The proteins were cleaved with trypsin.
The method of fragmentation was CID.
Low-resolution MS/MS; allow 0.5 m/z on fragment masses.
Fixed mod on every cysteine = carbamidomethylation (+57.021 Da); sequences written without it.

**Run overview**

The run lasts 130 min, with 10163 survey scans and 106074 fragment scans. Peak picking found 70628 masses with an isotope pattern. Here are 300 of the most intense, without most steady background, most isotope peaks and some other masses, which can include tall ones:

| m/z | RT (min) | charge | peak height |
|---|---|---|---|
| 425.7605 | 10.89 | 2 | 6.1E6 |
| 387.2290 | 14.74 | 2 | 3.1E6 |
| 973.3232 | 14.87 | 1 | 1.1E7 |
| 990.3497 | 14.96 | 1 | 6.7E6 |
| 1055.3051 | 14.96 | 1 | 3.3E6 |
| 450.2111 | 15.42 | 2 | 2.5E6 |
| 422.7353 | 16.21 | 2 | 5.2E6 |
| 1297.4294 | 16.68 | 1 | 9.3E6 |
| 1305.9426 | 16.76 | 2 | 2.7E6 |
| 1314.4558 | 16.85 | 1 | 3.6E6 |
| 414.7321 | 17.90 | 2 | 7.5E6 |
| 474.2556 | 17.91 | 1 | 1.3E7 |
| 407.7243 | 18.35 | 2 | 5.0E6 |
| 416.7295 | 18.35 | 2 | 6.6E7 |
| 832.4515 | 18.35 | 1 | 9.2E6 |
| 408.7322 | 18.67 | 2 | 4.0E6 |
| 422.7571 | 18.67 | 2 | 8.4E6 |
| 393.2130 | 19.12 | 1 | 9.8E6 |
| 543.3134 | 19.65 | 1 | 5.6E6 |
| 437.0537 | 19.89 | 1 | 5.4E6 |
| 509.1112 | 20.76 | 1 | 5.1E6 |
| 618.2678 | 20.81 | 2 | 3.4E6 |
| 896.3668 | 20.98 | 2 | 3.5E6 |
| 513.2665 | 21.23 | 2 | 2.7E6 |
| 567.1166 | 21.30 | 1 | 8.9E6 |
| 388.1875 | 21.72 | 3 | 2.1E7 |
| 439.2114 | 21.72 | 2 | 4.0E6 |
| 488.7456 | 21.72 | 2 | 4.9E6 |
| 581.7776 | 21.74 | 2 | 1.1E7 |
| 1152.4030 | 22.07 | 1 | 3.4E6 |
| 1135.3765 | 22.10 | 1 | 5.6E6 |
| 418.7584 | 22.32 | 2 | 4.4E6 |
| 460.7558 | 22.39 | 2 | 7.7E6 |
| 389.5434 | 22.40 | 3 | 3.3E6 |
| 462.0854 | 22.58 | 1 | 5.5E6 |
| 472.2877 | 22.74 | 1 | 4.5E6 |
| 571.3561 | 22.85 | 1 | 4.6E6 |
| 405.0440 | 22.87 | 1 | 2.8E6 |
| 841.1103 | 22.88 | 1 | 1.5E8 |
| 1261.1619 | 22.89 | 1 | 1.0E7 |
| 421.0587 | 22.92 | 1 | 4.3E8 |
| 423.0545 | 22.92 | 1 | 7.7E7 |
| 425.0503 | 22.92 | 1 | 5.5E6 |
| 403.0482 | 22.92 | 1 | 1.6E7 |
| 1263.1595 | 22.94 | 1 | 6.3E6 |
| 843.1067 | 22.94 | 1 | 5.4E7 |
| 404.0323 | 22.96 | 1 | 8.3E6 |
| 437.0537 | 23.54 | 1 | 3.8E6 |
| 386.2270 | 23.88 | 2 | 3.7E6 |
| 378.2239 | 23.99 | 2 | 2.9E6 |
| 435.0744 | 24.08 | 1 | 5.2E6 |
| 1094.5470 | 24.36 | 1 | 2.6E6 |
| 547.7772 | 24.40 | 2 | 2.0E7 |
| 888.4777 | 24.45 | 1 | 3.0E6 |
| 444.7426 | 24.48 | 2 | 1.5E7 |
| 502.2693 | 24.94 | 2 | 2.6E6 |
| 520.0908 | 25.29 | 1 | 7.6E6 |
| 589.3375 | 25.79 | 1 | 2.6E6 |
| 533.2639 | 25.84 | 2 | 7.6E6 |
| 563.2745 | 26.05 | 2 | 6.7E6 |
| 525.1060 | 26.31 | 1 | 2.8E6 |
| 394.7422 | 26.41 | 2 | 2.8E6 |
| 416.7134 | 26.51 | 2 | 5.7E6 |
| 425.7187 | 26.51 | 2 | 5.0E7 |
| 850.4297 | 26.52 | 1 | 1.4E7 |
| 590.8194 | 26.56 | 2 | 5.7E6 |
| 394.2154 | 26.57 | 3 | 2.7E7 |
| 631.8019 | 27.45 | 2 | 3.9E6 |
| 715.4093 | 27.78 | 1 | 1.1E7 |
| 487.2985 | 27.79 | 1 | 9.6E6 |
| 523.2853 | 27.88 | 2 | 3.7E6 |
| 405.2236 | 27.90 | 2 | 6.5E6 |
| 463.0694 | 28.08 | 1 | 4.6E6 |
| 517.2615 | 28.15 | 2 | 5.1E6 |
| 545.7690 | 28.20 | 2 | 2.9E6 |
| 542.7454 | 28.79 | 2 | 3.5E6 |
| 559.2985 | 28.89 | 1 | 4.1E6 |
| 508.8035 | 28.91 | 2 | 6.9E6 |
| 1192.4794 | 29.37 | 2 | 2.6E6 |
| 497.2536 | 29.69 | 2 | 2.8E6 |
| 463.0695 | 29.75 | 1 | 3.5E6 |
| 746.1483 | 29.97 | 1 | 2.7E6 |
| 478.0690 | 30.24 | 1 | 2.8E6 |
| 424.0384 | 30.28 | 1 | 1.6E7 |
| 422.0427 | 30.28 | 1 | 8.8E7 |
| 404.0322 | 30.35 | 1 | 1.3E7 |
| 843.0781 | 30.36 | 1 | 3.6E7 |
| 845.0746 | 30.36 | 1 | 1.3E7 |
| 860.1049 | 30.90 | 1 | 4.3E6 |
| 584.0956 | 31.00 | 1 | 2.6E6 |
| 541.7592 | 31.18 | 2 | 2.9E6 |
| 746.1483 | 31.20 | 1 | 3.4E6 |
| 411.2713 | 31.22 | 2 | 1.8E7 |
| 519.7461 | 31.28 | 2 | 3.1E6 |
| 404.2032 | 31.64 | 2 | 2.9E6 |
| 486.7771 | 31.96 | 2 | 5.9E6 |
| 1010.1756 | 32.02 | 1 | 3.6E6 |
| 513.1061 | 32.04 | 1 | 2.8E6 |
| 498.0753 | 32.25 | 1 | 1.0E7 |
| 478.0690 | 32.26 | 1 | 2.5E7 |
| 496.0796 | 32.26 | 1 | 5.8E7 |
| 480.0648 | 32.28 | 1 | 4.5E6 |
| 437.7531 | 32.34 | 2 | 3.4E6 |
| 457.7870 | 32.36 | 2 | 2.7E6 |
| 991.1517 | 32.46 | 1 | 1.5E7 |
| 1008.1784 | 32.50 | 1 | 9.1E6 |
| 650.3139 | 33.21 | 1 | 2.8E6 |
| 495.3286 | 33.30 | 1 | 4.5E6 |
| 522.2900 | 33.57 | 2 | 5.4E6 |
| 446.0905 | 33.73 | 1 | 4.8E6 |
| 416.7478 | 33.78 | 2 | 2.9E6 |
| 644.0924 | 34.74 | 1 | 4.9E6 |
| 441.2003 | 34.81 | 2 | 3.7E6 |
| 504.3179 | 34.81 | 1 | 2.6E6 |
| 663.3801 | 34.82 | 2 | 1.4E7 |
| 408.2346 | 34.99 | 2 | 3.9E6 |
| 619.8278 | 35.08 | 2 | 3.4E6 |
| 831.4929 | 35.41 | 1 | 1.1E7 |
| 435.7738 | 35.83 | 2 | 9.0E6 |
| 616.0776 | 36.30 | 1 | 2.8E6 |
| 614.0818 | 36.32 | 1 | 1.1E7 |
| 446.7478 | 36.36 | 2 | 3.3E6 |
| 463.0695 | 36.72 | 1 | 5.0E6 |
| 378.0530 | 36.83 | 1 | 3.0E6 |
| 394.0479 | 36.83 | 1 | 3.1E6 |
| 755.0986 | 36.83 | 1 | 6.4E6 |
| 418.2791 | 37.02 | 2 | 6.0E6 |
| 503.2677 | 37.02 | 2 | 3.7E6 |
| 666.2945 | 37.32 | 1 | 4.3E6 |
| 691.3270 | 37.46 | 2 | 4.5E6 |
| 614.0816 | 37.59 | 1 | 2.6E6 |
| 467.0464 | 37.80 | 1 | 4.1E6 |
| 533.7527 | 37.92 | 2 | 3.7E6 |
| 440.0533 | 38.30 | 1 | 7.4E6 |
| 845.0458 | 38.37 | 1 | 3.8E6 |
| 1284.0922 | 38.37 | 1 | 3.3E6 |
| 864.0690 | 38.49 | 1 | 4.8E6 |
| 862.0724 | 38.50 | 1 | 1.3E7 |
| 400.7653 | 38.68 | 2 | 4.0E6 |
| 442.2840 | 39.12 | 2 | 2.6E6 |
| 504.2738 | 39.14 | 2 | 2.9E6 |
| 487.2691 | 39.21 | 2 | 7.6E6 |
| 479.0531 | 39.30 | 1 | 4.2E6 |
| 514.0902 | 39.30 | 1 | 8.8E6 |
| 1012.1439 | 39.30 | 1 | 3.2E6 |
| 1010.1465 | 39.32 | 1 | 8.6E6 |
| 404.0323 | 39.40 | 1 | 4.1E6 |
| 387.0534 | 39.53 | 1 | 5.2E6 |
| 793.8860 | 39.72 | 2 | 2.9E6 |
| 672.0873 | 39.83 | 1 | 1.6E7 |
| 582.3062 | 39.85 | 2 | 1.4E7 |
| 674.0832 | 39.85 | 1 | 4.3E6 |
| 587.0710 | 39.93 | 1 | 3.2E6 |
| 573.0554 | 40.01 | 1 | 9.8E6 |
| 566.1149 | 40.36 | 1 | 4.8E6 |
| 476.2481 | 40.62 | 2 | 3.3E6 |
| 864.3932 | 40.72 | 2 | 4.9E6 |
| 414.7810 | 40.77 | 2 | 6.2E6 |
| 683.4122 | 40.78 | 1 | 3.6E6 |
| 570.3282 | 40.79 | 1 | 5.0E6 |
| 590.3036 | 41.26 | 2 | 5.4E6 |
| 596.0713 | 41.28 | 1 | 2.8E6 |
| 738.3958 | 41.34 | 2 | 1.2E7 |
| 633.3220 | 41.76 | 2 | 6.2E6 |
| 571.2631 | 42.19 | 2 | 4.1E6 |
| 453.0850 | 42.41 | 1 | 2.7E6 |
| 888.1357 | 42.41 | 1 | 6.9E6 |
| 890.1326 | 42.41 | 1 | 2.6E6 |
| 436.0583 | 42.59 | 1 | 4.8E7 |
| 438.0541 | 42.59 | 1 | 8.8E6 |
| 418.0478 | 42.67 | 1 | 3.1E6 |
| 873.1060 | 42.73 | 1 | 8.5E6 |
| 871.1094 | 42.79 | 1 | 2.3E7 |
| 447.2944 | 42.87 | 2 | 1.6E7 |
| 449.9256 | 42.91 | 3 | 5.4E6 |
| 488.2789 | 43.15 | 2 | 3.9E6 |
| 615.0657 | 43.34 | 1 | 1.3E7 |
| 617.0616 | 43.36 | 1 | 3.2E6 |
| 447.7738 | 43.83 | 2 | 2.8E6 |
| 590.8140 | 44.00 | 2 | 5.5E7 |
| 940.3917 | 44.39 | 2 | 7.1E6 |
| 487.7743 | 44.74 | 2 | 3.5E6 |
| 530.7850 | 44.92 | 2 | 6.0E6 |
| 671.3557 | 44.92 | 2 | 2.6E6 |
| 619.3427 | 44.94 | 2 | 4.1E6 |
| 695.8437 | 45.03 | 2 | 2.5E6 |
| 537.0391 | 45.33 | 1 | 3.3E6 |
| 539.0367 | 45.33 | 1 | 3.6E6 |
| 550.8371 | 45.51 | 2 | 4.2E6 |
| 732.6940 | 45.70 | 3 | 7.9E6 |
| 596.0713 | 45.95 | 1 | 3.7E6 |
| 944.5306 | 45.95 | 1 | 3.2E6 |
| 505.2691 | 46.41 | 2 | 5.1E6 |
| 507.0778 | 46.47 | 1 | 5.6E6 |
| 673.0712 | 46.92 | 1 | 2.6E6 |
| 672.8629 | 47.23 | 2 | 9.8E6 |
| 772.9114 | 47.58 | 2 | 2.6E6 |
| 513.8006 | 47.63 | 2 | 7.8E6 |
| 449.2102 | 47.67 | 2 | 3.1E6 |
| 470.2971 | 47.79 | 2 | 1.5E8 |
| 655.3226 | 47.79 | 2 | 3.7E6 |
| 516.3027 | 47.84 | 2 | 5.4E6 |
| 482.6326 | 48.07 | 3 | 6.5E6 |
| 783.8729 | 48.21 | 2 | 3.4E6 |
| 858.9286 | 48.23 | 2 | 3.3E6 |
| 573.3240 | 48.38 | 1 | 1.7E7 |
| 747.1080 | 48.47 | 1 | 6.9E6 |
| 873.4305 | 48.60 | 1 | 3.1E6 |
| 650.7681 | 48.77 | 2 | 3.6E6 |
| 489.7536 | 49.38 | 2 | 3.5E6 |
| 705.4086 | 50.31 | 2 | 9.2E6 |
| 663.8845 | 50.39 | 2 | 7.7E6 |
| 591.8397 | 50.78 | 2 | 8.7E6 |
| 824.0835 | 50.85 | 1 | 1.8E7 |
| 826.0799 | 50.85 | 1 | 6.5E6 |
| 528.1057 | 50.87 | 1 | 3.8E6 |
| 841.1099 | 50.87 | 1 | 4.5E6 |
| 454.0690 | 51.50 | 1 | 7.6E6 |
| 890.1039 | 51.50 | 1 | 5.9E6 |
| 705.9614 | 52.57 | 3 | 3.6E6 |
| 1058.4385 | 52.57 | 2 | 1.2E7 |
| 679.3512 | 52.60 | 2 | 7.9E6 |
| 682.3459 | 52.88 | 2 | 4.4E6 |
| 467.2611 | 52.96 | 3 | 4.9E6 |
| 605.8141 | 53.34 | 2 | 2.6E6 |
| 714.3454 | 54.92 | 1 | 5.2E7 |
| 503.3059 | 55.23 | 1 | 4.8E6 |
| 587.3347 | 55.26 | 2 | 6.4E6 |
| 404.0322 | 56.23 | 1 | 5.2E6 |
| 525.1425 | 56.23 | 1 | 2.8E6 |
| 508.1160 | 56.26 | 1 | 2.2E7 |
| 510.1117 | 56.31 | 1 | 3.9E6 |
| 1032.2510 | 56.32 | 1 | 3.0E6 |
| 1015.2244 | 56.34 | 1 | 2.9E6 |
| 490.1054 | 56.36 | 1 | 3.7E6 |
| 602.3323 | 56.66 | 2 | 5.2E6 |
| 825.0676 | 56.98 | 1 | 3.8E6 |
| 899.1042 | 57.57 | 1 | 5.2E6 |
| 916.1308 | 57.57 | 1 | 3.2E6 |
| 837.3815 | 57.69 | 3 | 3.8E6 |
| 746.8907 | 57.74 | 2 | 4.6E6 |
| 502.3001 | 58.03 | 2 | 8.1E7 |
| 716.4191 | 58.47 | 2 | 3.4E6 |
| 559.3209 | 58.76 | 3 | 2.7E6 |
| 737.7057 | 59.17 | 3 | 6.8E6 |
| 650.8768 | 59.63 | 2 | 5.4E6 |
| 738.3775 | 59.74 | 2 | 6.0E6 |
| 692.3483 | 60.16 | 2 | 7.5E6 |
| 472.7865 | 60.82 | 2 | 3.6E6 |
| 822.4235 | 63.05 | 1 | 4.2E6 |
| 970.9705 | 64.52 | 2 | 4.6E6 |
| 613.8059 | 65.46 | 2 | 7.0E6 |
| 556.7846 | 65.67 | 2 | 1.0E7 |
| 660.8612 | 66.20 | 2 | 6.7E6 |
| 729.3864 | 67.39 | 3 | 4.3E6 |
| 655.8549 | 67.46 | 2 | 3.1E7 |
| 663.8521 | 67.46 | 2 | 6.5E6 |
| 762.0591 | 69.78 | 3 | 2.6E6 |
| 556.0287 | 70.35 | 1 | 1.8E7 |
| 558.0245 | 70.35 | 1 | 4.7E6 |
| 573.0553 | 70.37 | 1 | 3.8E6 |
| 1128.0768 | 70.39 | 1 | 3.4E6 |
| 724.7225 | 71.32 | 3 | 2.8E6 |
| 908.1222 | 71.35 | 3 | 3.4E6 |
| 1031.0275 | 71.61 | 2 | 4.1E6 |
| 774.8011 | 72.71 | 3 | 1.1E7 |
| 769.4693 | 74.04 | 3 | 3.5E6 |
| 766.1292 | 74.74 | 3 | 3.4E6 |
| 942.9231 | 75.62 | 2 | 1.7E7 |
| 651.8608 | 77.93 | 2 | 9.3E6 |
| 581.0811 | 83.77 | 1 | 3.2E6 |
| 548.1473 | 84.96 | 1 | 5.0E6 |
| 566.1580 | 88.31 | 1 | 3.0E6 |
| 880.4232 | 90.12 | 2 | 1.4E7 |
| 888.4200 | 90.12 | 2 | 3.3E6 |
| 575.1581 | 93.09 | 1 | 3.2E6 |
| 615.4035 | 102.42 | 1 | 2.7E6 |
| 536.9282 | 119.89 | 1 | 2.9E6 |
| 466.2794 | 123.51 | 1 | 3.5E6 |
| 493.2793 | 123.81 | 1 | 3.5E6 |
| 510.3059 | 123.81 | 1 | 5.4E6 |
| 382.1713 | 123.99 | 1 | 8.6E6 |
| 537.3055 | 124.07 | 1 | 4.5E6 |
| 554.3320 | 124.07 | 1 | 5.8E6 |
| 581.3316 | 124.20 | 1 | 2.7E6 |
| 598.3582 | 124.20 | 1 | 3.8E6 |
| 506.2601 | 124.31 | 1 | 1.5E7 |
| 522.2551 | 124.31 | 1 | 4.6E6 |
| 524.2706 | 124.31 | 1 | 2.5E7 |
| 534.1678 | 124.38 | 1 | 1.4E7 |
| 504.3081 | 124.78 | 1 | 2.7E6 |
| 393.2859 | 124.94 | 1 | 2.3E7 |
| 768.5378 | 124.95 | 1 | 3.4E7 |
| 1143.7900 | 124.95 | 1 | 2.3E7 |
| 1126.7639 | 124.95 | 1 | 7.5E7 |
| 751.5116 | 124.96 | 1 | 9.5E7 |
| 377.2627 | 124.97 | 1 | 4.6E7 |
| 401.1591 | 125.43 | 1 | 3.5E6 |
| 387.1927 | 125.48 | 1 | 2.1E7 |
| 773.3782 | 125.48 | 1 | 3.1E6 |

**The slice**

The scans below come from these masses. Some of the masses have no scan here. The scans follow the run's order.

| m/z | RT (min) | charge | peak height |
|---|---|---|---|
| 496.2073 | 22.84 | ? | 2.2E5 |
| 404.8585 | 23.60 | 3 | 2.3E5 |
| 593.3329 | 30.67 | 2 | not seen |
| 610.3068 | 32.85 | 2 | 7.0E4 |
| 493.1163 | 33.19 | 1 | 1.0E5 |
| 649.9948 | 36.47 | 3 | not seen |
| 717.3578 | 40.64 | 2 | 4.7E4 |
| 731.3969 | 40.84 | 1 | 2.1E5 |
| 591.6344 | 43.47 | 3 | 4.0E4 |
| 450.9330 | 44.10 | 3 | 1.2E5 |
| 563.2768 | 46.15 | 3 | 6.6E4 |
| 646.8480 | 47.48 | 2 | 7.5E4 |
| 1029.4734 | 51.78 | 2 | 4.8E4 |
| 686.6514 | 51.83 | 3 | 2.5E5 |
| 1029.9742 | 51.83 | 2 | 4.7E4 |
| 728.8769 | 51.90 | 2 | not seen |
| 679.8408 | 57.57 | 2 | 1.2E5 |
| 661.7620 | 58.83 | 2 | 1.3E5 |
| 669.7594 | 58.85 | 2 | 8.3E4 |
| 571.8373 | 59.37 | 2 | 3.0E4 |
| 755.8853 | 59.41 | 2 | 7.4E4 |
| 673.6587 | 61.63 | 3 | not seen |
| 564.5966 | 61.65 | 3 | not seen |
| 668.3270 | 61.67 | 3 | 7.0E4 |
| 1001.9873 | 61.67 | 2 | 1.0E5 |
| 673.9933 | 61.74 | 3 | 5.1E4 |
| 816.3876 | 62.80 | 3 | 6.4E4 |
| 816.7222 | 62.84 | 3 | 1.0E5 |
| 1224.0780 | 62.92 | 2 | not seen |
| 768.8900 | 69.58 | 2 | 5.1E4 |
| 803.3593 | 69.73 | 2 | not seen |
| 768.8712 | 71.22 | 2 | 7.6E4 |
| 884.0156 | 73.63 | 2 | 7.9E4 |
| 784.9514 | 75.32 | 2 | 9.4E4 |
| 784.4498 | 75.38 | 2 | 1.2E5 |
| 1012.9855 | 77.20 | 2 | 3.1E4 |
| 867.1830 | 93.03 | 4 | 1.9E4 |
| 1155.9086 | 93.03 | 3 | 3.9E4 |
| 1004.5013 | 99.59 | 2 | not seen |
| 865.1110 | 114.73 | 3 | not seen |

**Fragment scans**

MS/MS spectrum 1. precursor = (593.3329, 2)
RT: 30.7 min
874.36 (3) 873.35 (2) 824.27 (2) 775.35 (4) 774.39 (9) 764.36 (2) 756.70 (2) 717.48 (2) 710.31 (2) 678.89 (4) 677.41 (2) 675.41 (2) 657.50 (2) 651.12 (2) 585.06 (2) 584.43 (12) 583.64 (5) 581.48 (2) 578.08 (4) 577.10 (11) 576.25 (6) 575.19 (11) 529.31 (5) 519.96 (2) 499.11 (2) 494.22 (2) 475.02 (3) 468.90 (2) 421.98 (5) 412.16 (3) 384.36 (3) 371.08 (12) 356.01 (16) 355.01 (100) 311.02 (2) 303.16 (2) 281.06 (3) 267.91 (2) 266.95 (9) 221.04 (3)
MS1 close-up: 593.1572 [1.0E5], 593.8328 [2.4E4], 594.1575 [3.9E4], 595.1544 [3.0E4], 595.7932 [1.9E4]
Fragment annotation: 529.31 -> y(5); 717.48 -> y(7); 774.39 -> y(8); 873.35 -> y(9); 494.22 -> y(10)^2; 412.16 -> b(4); 384.36 -> a(4); 584.43 -> prec-H2O^2; 775.35 -> y(8) 13C
Likeliest peptide: VVNVGSTPGVTR (confidence 0.90)

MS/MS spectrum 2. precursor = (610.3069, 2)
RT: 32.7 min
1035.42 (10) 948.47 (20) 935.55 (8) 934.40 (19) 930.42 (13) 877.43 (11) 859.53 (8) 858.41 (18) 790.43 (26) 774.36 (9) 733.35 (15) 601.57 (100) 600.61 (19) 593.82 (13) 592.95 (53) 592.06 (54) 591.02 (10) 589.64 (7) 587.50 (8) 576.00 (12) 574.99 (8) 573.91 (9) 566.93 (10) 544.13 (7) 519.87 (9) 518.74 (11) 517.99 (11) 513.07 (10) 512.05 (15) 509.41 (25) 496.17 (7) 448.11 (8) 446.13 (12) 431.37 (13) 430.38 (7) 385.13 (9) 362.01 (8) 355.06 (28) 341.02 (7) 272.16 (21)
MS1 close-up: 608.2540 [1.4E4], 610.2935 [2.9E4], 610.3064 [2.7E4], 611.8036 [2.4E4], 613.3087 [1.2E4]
Fragment annotation: 272.16 -> y(2); 385.13 -> y(3); 733.35 -> y(6); 790.43 -> y(7); 877.43 -> y(8); 934.40 -> y(9); 1035.42 -> y(10); 518.74 -> y(10)^2; 566.93 -> y(11)^2; 544.13 -> b(7); 948.47 -> b(10); 496.17 -> y(4)-NH3; 509.41 -> y(10)-H2O^2; 930.42 -> b(10)-H2O; 601.57 -> prec-H2O^2; 935.55 -> y(9) 13C
Likeliest peptide: SPTGSGGYQIPR (confidence 0.99)

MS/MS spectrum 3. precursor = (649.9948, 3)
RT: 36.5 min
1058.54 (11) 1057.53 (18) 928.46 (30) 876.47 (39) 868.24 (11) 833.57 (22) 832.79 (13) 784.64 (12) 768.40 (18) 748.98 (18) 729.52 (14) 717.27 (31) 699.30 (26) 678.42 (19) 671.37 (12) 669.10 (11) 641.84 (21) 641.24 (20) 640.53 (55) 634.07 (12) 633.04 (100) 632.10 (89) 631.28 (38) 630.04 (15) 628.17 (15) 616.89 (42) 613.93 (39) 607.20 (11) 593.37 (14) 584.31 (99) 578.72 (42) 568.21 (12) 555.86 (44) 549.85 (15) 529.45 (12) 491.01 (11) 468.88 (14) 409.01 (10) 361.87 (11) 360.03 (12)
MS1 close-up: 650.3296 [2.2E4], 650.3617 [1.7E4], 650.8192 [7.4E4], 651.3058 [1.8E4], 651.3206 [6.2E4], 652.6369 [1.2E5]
Fragment annotation: 607.20 -> y(5); 678.42 -> y(6); 613.93 -> y(11)^2; 748.98 -> y(14)^2; 784.64 -> y(15)^2; 832.79 -> y(16)^2; 555.86 -> y(16)^3; 876.47 -> y(17)^2; 671.37 -> b(14)^2
Likeliest peptide: VPSPAAAQPADQHATLMSR (confidence 0.90)

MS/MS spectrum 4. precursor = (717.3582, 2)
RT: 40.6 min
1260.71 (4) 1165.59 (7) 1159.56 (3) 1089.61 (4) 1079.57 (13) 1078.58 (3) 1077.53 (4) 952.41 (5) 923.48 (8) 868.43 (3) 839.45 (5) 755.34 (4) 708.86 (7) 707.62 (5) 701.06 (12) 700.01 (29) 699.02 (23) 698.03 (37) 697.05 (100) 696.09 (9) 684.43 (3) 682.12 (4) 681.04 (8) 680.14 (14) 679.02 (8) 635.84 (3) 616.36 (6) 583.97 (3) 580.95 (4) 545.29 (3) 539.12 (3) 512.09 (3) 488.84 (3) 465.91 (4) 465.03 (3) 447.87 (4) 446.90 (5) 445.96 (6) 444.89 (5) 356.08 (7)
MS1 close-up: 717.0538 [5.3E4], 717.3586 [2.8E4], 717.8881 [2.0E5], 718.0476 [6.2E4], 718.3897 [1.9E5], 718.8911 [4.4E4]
Fragment annotation: 839.45 -> y(7); 952.41 -> y(8); 1089.61 -> y(9); 545.29 -> y(9)^2; 580.95 -> y(10)^2; 616.36 -> y(11)^2
Likeliest peptide: AMAAHLEELGYTK (confidence 0.90)

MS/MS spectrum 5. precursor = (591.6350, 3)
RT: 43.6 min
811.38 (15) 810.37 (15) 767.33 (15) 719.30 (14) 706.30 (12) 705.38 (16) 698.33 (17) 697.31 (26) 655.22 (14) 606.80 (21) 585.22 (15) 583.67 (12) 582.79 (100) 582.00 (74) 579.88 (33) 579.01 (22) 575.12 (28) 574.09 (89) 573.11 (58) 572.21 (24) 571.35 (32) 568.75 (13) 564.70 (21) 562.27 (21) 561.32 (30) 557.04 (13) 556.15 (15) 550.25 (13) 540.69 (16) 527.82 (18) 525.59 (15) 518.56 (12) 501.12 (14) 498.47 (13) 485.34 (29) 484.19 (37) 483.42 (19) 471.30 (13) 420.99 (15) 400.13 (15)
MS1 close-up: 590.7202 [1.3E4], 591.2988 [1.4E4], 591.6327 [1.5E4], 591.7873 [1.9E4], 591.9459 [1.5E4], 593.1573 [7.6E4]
Fragment annotation: 561.32 -> y(5); 719.30 -> y(7); 400.13 -> b(4); 471.30 -> b(9)^2; 527.82 -> b(10)^2; 571.35 -> b(11)^2; 606.80 -> b(12)^2
Likeliest peptide: KEAAPSVEELSAGEDLK (confidence 0.35)

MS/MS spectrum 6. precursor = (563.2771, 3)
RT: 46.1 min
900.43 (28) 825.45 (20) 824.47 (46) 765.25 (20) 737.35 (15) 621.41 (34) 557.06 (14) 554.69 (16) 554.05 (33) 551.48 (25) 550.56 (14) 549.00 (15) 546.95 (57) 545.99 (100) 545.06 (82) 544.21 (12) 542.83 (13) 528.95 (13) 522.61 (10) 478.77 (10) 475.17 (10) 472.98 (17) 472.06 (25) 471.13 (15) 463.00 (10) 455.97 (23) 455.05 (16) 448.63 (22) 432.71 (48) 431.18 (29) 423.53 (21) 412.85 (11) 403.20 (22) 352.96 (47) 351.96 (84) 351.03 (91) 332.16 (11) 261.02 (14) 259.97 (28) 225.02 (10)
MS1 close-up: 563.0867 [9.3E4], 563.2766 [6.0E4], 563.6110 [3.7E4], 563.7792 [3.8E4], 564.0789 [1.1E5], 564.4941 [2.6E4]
Fragment annotation: 475.17 -> y(4); 737.35 -> y(6); 824.47 -> y(7); 412.85 -> y(7)^2; 765.25 -> b(6); 432.71 -> b(7)^2; 403.20 -> b(3)-H2O; 825.45 -> y(7) 13C
Likeliest peptide: YQEENTVSYVTLNK (confidence 0.90)

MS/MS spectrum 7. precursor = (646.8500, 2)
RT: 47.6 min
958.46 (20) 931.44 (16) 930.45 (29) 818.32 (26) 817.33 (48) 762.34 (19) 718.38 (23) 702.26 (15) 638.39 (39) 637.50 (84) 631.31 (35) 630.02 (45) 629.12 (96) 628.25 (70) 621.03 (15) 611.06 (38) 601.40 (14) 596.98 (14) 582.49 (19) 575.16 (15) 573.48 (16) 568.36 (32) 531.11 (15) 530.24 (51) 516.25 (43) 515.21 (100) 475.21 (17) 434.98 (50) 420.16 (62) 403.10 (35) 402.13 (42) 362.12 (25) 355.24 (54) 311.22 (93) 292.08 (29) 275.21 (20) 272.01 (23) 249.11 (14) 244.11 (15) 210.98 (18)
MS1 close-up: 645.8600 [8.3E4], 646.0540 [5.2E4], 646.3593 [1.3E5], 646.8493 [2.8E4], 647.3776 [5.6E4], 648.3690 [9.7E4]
Fragment annotation: 530.24 -> y(5); 631.31 -> y(6); 702.26 -> y(7); 817.33 -> y(8); 249.11 -> b(2); 475.21 -> b(4); 762.34 -> b(7); 362.12 -> y(3) or b(3); 930.45 -> y(9) or b(9); 637.50 -> prec-H2O^2; 531.11 -> y(5) 13C; 818.32 -> y(8) 13C
Likeliest peptide: TFLIDATPAQSK with an M+1 precursor (confidence 0.99)

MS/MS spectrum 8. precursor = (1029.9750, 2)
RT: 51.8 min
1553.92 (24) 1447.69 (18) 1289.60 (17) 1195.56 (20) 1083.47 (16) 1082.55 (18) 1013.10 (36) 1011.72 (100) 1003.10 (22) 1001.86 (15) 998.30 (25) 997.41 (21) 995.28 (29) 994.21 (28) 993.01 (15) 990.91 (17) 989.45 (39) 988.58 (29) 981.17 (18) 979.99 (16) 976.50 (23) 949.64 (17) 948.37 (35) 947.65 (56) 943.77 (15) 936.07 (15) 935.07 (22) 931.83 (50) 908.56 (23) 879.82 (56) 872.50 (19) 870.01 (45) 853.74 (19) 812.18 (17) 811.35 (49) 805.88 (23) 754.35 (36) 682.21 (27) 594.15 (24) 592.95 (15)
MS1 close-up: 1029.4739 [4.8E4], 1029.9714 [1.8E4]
Fragment annotation: 682.21 -> y(6); 995.28 -> y(9); 1082.55 -> y(10); 1195.56 -> y(11); 1553.92 -> y(14); 870.01 -> y(16)^2; 976.50 -> b(9); 1447.69 -> b(14); 594.15 -> y(5)-NH3
Likeliest peptide: FGDGKDNELSLEAAGDYTR with an M+1 precursor (confidence 0.90)

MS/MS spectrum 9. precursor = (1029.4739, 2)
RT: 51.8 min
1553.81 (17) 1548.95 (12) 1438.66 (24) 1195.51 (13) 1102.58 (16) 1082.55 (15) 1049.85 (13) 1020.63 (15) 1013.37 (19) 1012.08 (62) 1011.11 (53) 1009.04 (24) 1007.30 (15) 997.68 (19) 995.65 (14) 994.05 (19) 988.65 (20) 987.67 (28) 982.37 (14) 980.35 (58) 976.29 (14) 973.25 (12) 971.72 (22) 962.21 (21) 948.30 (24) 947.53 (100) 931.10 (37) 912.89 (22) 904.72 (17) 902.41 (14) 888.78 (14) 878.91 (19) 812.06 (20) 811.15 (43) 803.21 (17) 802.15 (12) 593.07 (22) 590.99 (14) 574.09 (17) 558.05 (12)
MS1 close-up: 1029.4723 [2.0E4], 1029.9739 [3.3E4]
Fragment annotation: 995.65 -> y(9); 1082.55 -> y(10); 1195.51 -> y(11); 1438.66 -> y(13); 1553.81 -> y(14); 976.29 -> b(9); 1020.63 -> prec-H2O^2
Likeliest peptide: FGDGKDNELSLEAAGDYTR (confidence 0.90)

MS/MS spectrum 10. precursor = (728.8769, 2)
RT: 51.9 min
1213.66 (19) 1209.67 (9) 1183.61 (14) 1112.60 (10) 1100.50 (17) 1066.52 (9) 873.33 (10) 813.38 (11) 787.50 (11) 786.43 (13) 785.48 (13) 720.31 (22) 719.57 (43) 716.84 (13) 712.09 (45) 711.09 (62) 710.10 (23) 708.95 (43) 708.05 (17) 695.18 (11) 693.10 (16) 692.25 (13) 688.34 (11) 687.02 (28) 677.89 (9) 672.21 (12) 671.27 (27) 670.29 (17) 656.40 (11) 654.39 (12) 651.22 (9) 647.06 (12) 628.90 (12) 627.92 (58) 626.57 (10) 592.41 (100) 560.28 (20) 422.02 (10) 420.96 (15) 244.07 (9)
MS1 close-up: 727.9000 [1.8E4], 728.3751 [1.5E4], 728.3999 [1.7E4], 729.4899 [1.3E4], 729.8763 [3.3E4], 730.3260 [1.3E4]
Fragment annotation: 592.41 -> y(11)^2; 627.92 -> y(12)^2; 1112.60 -> b(11); 1183.61 -> y(11) or b(12); 719.57 -> prec-H2O^2
Likeliest peptide: AMAPVEEVDVAAVR (confidence 0.70)

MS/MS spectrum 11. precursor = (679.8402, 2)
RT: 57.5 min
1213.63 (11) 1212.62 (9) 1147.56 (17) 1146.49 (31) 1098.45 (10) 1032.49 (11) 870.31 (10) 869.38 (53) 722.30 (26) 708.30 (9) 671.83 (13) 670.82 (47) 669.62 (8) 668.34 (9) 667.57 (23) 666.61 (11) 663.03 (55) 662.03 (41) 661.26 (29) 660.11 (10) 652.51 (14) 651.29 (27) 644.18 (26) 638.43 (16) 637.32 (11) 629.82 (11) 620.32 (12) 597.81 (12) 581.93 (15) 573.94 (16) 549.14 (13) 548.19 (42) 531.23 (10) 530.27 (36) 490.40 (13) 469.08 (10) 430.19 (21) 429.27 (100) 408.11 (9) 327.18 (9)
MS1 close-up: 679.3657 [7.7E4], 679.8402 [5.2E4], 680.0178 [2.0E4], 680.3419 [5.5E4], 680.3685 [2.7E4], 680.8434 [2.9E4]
Fragment annotation: 408.11 -> y(3); 651.29 -> y(5); 722.30 -> y(6); 869.38 -> y(7); 1032.49 -> y(8); 1146.49 -> y(9); 573.94 -> y(9)^2; 327.18 -> b(3); 637.32 -> b(5); 708.30 -> b(6); 1098.45 -> b(9); 1212.62 -> b(10); 620.32 -> b(5)-NH3; 670.82 -> prec-H2O^2; 870.31 -> y(7) 13C; 1147.56 -> y(9) 13C
Likeliest peptide: LVNYFADQFNK (confidence 0.99)

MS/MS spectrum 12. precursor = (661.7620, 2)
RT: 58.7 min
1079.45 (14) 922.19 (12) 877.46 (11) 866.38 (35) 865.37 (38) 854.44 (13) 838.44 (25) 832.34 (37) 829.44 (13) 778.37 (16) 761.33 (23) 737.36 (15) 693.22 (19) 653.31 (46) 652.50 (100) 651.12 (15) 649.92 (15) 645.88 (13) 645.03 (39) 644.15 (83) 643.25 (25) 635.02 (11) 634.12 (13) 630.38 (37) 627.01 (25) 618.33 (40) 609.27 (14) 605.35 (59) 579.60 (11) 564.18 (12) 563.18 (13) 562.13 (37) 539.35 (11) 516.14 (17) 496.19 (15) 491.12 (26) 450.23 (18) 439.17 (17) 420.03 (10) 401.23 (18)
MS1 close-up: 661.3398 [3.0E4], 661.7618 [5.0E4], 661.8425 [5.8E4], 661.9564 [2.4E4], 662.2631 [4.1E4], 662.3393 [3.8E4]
Fragment annotation: 401.23 -> y(3); 516.14 -> y(4); 630.38 -> y(5); 761.33 -> y(6); 832.34 -> y(7); 420.03 -> b(3); 491.12 -> b(4); 562.13 -> b(5); 693.22 -> b(6); 922.19 -> b(8); 652.50 -> prec-H2O^2; 563.18 -> b(5) 13C
Likeliest peptide: (ac)-MDMAAMNDPER (confidence 0.99)

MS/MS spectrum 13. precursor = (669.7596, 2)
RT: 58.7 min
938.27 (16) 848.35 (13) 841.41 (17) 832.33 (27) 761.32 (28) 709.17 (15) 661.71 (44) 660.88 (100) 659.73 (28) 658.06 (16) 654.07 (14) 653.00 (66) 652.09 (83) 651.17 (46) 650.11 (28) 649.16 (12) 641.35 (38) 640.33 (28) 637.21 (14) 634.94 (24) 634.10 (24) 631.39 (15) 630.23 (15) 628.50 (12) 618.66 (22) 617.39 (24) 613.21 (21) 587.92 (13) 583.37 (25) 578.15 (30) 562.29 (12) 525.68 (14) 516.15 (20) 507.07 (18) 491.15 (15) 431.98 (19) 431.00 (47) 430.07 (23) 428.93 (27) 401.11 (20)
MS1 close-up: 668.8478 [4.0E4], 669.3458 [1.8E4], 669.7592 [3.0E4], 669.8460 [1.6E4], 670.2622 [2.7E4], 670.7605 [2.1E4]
Against scan 12, this peptide measures about 16.00 Da heavier. Shared peaks include scan 12's y(3), y(4), y(5), y(6) and y(7). Shifted by that mass: that scan's b(4) to 507.07, b(5) to 578.15, b(6) to 709.17, b(8) to 938.27.
Fragment annotation: 401.11 -> y(3); 516.15 -> y(4); 630.23 -> y(5); 761.32 -> y(6); 832.33 -> y(7); 525.68 -> y(9)^2; 583.37 -> y(10)^2; 507.07 -> b(4); 578.15 -> b(5); 709.17 -> b(6); 938.27 -> b(8); 613.21 -> y(5)-NH3; 660.88 -> prec-H2O^2
Likeliest peptide: (ac)-MDM(ox)AAMNDPER (confidence 0.85); else (ac)-MDMAAM(ox)NDPER (confidence 0.10)

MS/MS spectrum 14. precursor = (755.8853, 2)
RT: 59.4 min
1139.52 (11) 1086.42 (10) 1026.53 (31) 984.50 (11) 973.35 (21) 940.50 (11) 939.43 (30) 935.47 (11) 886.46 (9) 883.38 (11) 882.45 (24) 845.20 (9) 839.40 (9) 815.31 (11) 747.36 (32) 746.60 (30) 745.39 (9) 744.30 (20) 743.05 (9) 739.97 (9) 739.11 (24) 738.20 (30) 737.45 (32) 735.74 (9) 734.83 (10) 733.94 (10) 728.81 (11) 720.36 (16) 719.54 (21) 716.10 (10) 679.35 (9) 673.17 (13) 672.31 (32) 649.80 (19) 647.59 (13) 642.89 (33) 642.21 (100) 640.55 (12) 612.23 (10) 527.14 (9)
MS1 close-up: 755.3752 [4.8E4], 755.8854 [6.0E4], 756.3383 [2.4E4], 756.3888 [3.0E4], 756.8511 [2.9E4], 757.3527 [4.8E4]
Fragment annotation: 672.31 -> y(6); 882.45 -> y(8); 939.43 -> y(9); 1026.53 -> y(10); 1139.52 -> y(11); 839.40 -> b(8); 612.23 -> b(6)-NH3; 747.36 -> prec-H2O^2; 673.17 -> y(6) 13C; 883.38 -> y(8) 13C; 940.50 -> y(9) 13C
Likeliest peptide: WNALSGPIPDDVAR (confidence 0.90)

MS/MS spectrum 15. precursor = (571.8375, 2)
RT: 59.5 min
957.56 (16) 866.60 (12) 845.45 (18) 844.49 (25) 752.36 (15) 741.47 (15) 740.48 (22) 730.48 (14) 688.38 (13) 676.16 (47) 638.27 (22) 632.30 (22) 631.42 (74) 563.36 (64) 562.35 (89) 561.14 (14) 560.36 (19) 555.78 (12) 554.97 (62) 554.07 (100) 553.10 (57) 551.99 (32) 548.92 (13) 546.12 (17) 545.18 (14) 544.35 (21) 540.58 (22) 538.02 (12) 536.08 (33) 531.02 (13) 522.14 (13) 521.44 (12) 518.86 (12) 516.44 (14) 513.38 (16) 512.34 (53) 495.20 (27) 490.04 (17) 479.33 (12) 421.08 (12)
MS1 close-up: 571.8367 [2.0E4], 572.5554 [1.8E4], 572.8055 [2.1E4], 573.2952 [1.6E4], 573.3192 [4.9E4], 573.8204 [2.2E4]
Fragment annotation: 421.08 -> y(3); 631.42 -> y(5); 730.48 -> y(6); 844.49 -> y(7); 957.56 -> y(8); 479.33 -> y(8)^2; 512.34 -> b(5); 495.20 -> b(5)-NH3; 562.35 -> prec-H2O^2; 513.38 -> b(5) 13C; 632.30 -> y(5) 13C
Likeliest peptide: GQINVPIVFR (confidence 0.99)

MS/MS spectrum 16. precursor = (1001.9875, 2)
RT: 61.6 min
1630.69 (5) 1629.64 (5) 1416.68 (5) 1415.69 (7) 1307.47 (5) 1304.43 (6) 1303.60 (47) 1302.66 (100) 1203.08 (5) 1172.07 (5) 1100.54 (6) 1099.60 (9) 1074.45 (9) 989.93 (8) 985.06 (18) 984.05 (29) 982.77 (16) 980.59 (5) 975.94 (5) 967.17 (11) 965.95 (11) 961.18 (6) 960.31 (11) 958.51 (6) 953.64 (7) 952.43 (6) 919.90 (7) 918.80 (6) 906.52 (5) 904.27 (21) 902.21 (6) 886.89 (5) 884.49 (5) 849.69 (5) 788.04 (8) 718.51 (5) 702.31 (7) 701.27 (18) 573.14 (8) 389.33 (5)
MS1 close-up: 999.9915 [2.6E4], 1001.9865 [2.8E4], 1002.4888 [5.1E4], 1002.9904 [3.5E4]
Fragment annotation: 904.27 -> y(8); 1074.45 -> y(10); 1302.66 -> y(12); 1415.69 -> y(13); 701.27 -> b(6); 1099.60 -> b(10); 1629.64 -> b(15); 702.31 -> b(6) 13C; 1100.54 -> b(10) 13C; 1303.60 -> y(12) 13C; 1630.69 -> b(15) 13C
Likeliest peptide: AQDCLLPMGITSENVAQR (confidence 0.90)

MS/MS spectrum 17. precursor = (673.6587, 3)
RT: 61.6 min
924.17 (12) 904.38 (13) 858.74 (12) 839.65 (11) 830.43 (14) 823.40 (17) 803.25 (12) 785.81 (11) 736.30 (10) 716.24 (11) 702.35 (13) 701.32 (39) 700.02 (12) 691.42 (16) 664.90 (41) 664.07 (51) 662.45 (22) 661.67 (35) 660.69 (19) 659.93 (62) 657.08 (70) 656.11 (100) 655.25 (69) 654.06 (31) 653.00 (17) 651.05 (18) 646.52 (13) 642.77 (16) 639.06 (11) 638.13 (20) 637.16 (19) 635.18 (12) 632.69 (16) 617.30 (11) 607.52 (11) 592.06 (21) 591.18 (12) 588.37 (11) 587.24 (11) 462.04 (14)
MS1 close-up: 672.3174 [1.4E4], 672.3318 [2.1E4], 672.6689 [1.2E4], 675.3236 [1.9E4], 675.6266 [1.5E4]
Fragment annotation: 587.24 -> y(5); 803.25 -> y(7); 904.38 -> y(8); 659.93 -> y(12)^2; 701.32 -> b(6); 823.40 -> b(15)^2; 716.24 -> y(6) or y(13)^2; 702.35 -> b(6) 13C
Likeliest peptide: AQDCLLPM(ox)GITSENVAQR (confidence 0.90)

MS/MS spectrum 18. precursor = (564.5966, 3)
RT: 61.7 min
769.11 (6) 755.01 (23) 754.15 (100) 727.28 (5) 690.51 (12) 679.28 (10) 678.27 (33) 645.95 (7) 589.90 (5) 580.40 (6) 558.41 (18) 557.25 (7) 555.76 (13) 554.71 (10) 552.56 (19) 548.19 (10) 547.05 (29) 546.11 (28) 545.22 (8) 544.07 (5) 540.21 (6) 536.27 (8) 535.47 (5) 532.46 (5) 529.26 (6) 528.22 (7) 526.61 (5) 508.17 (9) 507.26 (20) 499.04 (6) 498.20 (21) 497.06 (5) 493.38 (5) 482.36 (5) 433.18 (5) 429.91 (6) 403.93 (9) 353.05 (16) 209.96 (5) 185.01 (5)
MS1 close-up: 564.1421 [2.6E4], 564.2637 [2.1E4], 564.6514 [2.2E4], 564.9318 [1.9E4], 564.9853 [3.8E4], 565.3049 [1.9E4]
Fragment annotation: no ion series assigned
Likeliest peptide: unassigned

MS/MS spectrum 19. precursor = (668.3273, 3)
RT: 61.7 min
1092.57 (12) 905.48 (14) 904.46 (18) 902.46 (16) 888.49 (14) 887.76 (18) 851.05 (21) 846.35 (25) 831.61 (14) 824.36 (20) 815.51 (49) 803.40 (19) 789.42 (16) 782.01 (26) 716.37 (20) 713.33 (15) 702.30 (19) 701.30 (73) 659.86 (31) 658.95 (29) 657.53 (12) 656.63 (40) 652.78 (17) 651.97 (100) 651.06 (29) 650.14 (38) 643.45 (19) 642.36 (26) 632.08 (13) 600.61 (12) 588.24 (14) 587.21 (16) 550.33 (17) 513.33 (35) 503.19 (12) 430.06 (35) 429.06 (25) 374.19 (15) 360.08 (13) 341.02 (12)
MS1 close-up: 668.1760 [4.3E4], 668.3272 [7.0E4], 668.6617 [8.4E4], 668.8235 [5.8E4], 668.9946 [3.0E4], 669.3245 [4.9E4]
Relative to scan 17, this peptide measures about 15.99 Da lighter. Shared peaks include scan 17's b(6), y(5), y(7) and y(8). Moved by the same mass, divided by the ion's charge: that scan's b(15)^2 to 815.51, y(12)^2 to 651.97.
Fragment annotation: 374.19 -> y(3); 587.21 -> y(5); 716.37 -> y(6); 803.40 -> y(7); 904.46 -> y(8); 651.97 -> y(12)^2; 902.46 -> y(16)^2; 701.30 -> b(6); 550.33 -> b(10)^2; 815.51 -> b(15)^2; 851.05 -> b(16)^2; 702.30 -> b(6) 13C
Likeliest peptide: AQDCLLPMGITSENVAQR (confidence 0.90)

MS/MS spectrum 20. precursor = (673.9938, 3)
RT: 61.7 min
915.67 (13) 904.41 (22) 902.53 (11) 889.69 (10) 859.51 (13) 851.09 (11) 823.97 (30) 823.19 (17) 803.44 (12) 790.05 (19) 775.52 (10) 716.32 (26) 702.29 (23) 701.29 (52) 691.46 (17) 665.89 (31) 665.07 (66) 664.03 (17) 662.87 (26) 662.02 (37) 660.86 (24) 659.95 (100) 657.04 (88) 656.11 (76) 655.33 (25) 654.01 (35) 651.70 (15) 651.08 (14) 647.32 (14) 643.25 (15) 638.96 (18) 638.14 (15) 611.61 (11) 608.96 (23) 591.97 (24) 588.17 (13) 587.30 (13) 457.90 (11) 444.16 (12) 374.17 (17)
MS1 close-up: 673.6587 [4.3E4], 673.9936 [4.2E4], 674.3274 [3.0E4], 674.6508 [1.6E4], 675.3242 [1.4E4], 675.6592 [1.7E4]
Fragment annotation: 374.17 -> y(3); 587.30 -> y(5); 803.44 -> y(7); 904.41 -> y(8); 611.61 -> y(11)^2; 659.95 -> y(12)^2; 588.17 -> b(5); 701.29 -> b(6); 608.96 -> b(11)^2; 716.32 -> y(6) or y(13)^2; 702.29 -> b(6) 13C
Likeliest peptide: AQDCLLPM(ox)GITSENVAQR with an M+1 precursor (confidence 0.90)

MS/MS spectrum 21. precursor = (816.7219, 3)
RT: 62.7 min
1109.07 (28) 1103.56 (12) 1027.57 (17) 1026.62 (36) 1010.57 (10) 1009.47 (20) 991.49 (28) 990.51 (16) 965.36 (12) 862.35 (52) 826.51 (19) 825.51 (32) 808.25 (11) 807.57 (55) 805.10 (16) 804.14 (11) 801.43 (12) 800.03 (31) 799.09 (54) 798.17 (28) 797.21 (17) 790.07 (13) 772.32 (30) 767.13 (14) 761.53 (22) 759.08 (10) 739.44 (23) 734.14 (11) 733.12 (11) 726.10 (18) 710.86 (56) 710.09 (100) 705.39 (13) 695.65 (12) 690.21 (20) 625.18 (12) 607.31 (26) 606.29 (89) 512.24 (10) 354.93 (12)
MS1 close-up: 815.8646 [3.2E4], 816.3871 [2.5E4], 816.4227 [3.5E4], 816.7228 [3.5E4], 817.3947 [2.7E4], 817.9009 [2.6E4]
Fragment annotation: 825.51 -> y(8); 965.36 -> b(9); 690.21 -> b(13)^2; 726.10 -> b(14)^2; 761.53 -> b(15)^2; 1009.47 -> b(20)^2; 807.57 -> y(8)-H2O; 733.12 -> y(15)-H2O^2; 826.51 -> y(8) 13C
Likeliest peptide: NVYADEGSEPMDAAATPAVQALAR with an M+1 precursor (confidence 0.60)

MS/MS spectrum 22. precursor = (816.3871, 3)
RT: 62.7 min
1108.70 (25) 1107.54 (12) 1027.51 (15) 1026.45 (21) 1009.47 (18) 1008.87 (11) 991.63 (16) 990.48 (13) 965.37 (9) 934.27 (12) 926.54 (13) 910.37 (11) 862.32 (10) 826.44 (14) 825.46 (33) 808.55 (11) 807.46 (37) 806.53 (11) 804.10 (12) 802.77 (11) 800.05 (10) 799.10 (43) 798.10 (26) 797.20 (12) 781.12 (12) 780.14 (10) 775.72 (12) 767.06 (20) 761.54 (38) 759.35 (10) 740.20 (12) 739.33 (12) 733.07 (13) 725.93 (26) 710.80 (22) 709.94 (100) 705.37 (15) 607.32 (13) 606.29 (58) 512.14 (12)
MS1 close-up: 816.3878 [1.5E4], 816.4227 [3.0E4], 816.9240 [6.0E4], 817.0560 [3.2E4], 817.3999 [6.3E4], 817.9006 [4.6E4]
Fragment annotation: 825.46 -> y(8); 926.54 -> y(9); 806.53 -> y(16)^2; 965.37 -> b(9); 725.93 -> b(14)^2; 761.54 -> b(15)^2; 1009.47 -> b(20)^2; 807.46 -> y(8)-H2O; 808.55 -> y(8)-H2O 13C; 826.44 -> y(8) 13C
Likeliest peptide: NVYADEGSEPMDAAATPAVQALAR (confidence 0.60)

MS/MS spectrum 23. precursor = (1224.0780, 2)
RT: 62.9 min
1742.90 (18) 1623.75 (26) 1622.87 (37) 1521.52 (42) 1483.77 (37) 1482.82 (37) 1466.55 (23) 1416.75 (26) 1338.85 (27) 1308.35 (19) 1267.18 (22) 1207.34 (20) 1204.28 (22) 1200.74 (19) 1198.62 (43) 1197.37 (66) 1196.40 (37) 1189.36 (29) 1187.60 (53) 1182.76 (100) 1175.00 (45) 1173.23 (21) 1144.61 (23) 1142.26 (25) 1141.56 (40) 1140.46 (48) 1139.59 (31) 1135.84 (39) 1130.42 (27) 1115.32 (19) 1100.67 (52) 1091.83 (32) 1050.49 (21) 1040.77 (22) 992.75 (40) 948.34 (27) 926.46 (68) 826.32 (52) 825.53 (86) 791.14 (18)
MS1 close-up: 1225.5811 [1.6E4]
Fragment annotation: 825.53 -> y(8); 926.46 -> y(9); 1139.59 -> y(12); 1482.82 -> y(15); 1308.35 -> b(12); 1521.52 -> b(15); 1622.87 -> b(16); 1050.49 -> y(11)-H2O; 948.34 -> b(9)-NH3; 1483.77 -> y(15) 13C; 1623.75 -> b(16) 13C
Likeliest peptide: NVYADEGSEPMDAAATPAVQALAR (confidence 0.60)

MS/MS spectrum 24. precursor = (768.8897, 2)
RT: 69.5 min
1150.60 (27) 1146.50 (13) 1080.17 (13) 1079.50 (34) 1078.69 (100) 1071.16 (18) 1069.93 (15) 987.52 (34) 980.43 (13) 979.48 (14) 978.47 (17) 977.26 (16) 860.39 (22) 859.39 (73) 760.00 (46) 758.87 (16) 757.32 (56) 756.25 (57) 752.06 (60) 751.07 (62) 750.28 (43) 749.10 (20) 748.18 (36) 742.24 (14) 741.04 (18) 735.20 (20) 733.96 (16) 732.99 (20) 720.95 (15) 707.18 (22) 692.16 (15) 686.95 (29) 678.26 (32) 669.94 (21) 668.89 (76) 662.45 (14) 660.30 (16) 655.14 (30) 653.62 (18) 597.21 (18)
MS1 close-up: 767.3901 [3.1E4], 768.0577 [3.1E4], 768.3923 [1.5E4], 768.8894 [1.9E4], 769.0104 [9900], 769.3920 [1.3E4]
Fragment annotation: 859.39 -> y(7); 987.52 -> y(8); 1150.60 -> y(9); 668.89 -> y(10)^2; 678.26 -> b(5); 1146.50 -> b(9); 660.30 -> b(5)-H2O; 760.00 -> prec-H2O^2; 860.39 -> y(7) 13C
Likeliest peptide: SIWYQPEEIFPK (confidence 0.80)

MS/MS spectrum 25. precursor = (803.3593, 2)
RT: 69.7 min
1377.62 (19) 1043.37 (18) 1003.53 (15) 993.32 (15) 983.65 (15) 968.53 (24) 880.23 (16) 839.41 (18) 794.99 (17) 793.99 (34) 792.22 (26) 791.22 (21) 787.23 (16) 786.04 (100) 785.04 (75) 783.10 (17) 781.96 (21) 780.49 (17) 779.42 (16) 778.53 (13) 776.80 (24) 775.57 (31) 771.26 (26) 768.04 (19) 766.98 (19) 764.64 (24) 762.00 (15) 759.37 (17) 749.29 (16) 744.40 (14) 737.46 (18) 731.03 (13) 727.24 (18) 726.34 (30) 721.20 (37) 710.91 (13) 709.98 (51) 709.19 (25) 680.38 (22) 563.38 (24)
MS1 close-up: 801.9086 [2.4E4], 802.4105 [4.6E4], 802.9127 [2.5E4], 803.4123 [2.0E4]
Fragment annotation: 563.38 -> y(4); 726.34 -> y(5); 839.41 -> y(6); 968.53 -> y(7); 1377.62 -> y(10); 880.23 -> b(7); 1043.37 -> b(8); 749.29 -> b(6)-H2O; 793.99 -> prec-H2O^2; 727.24 -> y(5) 13C
Likeliest peptide: EVYDMELYEWTK (confidence 0.90)

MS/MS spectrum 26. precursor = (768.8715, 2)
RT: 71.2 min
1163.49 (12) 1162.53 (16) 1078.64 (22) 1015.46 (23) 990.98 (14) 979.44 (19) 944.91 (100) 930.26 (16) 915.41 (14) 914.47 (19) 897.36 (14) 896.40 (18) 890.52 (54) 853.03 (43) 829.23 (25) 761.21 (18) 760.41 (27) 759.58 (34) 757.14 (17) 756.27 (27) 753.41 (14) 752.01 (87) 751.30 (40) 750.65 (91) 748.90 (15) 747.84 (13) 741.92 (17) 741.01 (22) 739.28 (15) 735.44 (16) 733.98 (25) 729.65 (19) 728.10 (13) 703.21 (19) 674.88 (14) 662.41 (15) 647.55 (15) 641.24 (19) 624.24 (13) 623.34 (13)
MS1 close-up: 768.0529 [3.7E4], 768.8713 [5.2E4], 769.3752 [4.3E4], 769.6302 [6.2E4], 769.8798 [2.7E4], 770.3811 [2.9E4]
Fragment annotation: 623.34 -> y(5); 896.40 -> y(7); 641.24 -> b(7); 914.47 -> b(9); 1015.46 -> b(10); 1162.53 -> b(11); 624.24 -> b(7)-NH3; 759.58 -> prec-H2O^2; 915.41 -> b(9) 13C; 1163.49 -> b(11) 13C
Likeliest peptide: IVNAGGECLTFDQL (confidence 0.75)

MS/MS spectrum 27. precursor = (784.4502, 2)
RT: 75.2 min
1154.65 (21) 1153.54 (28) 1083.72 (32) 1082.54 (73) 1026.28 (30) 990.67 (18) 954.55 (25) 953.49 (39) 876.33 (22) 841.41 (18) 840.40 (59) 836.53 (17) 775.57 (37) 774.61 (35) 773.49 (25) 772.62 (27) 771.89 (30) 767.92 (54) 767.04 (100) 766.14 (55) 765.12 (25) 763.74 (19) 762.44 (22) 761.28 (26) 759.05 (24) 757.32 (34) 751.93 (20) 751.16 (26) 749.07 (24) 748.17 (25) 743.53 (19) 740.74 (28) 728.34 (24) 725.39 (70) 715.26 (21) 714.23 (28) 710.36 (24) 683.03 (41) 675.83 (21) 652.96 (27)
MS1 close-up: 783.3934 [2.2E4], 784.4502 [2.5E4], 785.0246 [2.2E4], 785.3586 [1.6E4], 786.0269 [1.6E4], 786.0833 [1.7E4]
Fragment annotation: 725.39 -> y(7); 840.40 -> y(8); 953.49 -> y(9); 1082.54 -> y(10); 1153.54 -> y(11); 728.34 -> b(7); 710.36 -> b(7)-H2O; 775.57 -> prec-H2O^2; 841.41 -> y(8) 13C; 954.55 -> y(9) 13C; 1083.72 -> y(10) 13C; 1154.65 -> y(11) 13C
Likeliest peptide: LTSLAEIDPLASLPK (confidence 0.90)

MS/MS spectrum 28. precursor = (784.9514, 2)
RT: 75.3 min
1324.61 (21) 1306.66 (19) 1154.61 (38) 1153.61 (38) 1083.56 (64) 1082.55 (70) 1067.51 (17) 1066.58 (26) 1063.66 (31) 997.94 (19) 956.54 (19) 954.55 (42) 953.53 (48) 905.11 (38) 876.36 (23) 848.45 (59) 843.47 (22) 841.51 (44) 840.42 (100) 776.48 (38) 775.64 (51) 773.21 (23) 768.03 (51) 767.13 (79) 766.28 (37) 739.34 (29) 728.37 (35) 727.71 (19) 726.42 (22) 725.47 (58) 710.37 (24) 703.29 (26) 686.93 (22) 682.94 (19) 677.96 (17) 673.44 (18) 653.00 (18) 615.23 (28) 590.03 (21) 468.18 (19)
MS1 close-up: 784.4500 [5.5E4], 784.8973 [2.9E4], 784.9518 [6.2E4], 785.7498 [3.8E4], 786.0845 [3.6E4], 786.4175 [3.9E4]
Fragment annotation: 725.47 -> y(7); 840.42 -> y(8); 953.53 -> y(9); 1082.55 -> y(10); 1153.61 -> y(11); 615.23 -> b(6); 728.37 -> b(7); 843.47 -> b(8); 1324.61 -> b(13); 468.18 -> b(5)-H2O; 710.37 -> b(7)-H2O; 1306.66 -> b(13)-H2O; 775.64 -> prec-H2O^2; 726.42 -> y(7) 13C; 841.51 -> y(8) 13C
Likeliest peptide: LTSLAEIDPLASLPK with an M+1 precursor (confidence 0.99)

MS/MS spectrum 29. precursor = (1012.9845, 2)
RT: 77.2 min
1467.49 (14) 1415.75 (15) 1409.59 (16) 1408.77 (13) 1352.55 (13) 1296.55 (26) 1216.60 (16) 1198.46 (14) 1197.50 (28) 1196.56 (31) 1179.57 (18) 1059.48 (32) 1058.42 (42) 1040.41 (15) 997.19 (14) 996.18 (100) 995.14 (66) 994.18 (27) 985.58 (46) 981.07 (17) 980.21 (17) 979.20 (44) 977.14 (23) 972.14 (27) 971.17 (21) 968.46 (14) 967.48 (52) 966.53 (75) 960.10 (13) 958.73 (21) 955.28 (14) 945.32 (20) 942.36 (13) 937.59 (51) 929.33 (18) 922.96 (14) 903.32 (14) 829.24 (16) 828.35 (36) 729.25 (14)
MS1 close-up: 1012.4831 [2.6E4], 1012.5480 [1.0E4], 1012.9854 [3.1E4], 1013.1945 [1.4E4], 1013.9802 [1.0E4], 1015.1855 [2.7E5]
Fragment annotation: 966.53 -> y(8); 1196.56 -> y(10); 1408.77 -> y(12); 729.25 -> b(7); 828.35 -> b(8); 929.33 -> b(9); 1058.42 -> b(10); 1179.57 -> y(10)-NH3; 1040.41 -> b(10)-H2O; 829.24 -> b(8) 13C; 967.48 -> y(8) 13C; 1059.48 -> b(10) 13C; 1197.50 -> y(10) 13C
Likeliest peptide: DPNTGMLVTEPPVMFYGR with an M+1 precursor (confidence 0.85)

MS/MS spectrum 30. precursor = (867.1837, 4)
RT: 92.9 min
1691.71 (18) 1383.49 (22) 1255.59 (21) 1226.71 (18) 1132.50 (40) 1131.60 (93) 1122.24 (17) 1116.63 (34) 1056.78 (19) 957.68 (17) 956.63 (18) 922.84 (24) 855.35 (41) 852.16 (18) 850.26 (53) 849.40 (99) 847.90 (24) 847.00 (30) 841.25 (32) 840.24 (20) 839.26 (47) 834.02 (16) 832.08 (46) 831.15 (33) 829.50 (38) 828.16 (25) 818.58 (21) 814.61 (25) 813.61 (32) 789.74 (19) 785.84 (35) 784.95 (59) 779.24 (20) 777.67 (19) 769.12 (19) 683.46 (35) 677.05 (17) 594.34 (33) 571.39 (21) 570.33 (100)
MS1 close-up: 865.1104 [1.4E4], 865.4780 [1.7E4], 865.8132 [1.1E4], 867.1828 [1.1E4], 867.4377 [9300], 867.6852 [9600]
Fragment annotation: 570.33 -> y(5); 683.46 -> y(6); 956.63 -> y(9); 777.67 -> y(16)^2; 1131.60 -> y(25)^2; 779.24 -> b(16)^2; 1056.78 -> b(23)^2; 1255.59 -> b(28)^2; 1122.24 -> y(25)-H2O^2; 571.39 -> y(5) 13C
Likeliest peptide: (ac)-ADDHYSSSAASAPSPAAAAAAEAAAVVGSSVIPIVNK (confidence 0.90)

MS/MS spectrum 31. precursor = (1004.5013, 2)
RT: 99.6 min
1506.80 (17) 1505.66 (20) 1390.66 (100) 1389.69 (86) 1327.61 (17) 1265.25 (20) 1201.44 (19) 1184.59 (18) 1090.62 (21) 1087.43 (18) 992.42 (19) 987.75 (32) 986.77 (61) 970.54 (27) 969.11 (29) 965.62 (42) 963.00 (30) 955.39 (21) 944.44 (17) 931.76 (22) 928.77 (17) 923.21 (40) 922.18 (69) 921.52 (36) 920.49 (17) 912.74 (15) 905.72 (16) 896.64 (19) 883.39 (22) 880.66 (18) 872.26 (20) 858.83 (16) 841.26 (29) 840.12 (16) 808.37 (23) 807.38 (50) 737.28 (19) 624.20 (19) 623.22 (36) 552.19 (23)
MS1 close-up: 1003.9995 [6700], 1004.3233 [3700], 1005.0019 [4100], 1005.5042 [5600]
Fragment annotation: 552.19 -> y(4); 623.22 -> y(5); 807.38 -> y(7); 920.49 -> y(8); 1389.69 -> y(13); 1087.43 -> b(10); 970.54 -> b(9)-H2O; 624.20 -> y(5) 13C; 808.37 -> y(7) 13C
Likeliest peptide: LFEIDPDGTVLALADMMR with an M+1 precursor (confidence 0.85)

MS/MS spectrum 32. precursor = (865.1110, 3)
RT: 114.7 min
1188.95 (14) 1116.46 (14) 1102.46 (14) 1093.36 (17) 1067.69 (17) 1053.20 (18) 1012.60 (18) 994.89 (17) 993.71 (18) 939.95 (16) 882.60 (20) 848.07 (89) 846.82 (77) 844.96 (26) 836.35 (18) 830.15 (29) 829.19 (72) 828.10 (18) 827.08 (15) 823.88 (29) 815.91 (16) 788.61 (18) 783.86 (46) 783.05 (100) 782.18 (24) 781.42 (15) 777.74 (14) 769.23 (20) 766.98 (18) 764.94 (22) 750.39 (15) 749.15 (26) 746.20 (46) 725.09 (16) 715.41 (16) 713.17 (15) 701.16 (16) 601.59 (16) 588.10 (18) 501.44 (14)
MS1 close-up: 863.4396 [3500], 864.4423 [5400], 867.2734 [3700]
Fragment annotation: no ion series assigned
Likeliest peptide: unassigned

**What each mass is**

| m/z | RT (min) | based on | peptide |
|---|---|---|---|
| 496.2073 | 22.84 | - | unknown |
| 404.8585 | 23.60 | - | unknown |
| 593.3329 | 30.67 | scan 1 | VVNVGSTPGVTR |
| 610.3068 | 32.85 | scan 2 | SPTGSGGYQIPR |
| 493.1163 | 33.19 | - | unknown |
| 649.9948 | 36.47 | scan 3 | VPSPAAAQPADQHATLMSR |
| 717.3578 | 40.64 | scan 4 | AMAAHLEELGYTK |
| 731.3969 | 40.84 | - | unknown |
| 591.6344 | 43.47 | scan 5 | KEAAPSVEELSAGEDLK (only a guess) |
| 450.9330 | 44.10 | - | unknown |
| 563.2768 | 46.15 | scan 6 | YQEENTVSYVTLNK |
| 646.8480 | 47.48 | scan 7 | TFLIDATPAQSK with an M+1 precursor |
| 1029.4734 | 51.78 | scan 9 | FGDGKDNELSLEAAGDYTR |
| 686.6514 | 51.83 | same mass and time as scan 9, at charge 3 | FGDGKDNELSLEAAGDYTR |
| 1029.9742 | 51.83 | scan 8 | FGDGKDNELSLEAAGDYTR with an M+1 precursor |
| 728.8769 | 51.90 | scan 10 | AMAPVEEVDVAAVR (uncertain) |
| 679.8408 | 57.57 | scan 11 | LVNYFADQFNK |
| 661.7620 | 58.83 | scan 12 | (ac)-MDMAAMNDPER |
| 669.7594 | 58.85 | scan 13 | (ac)-MDM(ox)AAMNDPER (site uncertain) |
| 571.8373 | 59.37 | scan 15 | GQINVPIVFR |
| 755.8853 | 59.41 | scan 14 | WNALSGPIPDDVAR |
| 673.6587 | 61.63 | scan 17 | AQDCLLPM(ox)GITSENVAQR |
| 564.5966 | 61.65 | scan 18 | unknown |
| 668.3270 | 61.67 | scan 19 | AQDCLLPMGITSENVAQR |
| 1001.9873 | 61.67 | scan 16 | AQDCLLPMGITSENVAQR |
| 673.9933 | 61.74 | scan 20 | AQDCLLPM(ox)GITSENVAQR with an M+1 precursor |
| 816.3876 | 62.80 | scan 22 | NVYADEGSEPMDAAATPAVQALAR (uncertain) |
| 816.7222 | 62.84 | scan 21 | NVYADEGSEPMDAAATPAVQALAR with an M+1 precursor (uncertain) |
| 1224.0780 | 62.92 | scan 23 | NVYADEGSEPMDAAATPAVQALAR (uncertain) |
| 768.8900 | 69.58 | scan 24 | SIWYQPEEIFPK (uncertain) |
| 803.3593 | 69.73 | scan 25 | EVYDMELYEWTK |
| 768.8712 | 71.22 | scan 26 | IVNAGGECLTFDQL (uncertain) |
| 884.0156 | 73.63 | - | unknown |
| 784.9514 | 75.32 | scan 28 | LTSLAEIDPLASLPK with an M+1 precursor |
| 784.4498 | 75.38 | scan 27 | LTSLAEIDPLASLPK |
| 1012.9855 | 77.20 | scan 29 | DPNTGMLVTEPPVMFYGR with an M+1 precursor |
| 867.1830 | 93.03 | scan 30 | (ac)-ADDHYSSSAASAPSPAAAAAAEAAAVVGSSVIPIVNK |
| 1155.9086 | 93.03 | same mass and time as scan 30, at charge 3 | (ac)-ADDHYSSSAASAPSPAAAAAAEAAAVVGSSVIPIVNK |
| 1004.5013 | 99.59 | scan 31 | LFEIDPDGTVLALADMMR with an M+1 precursor |
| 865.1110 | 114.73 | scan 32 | unknown |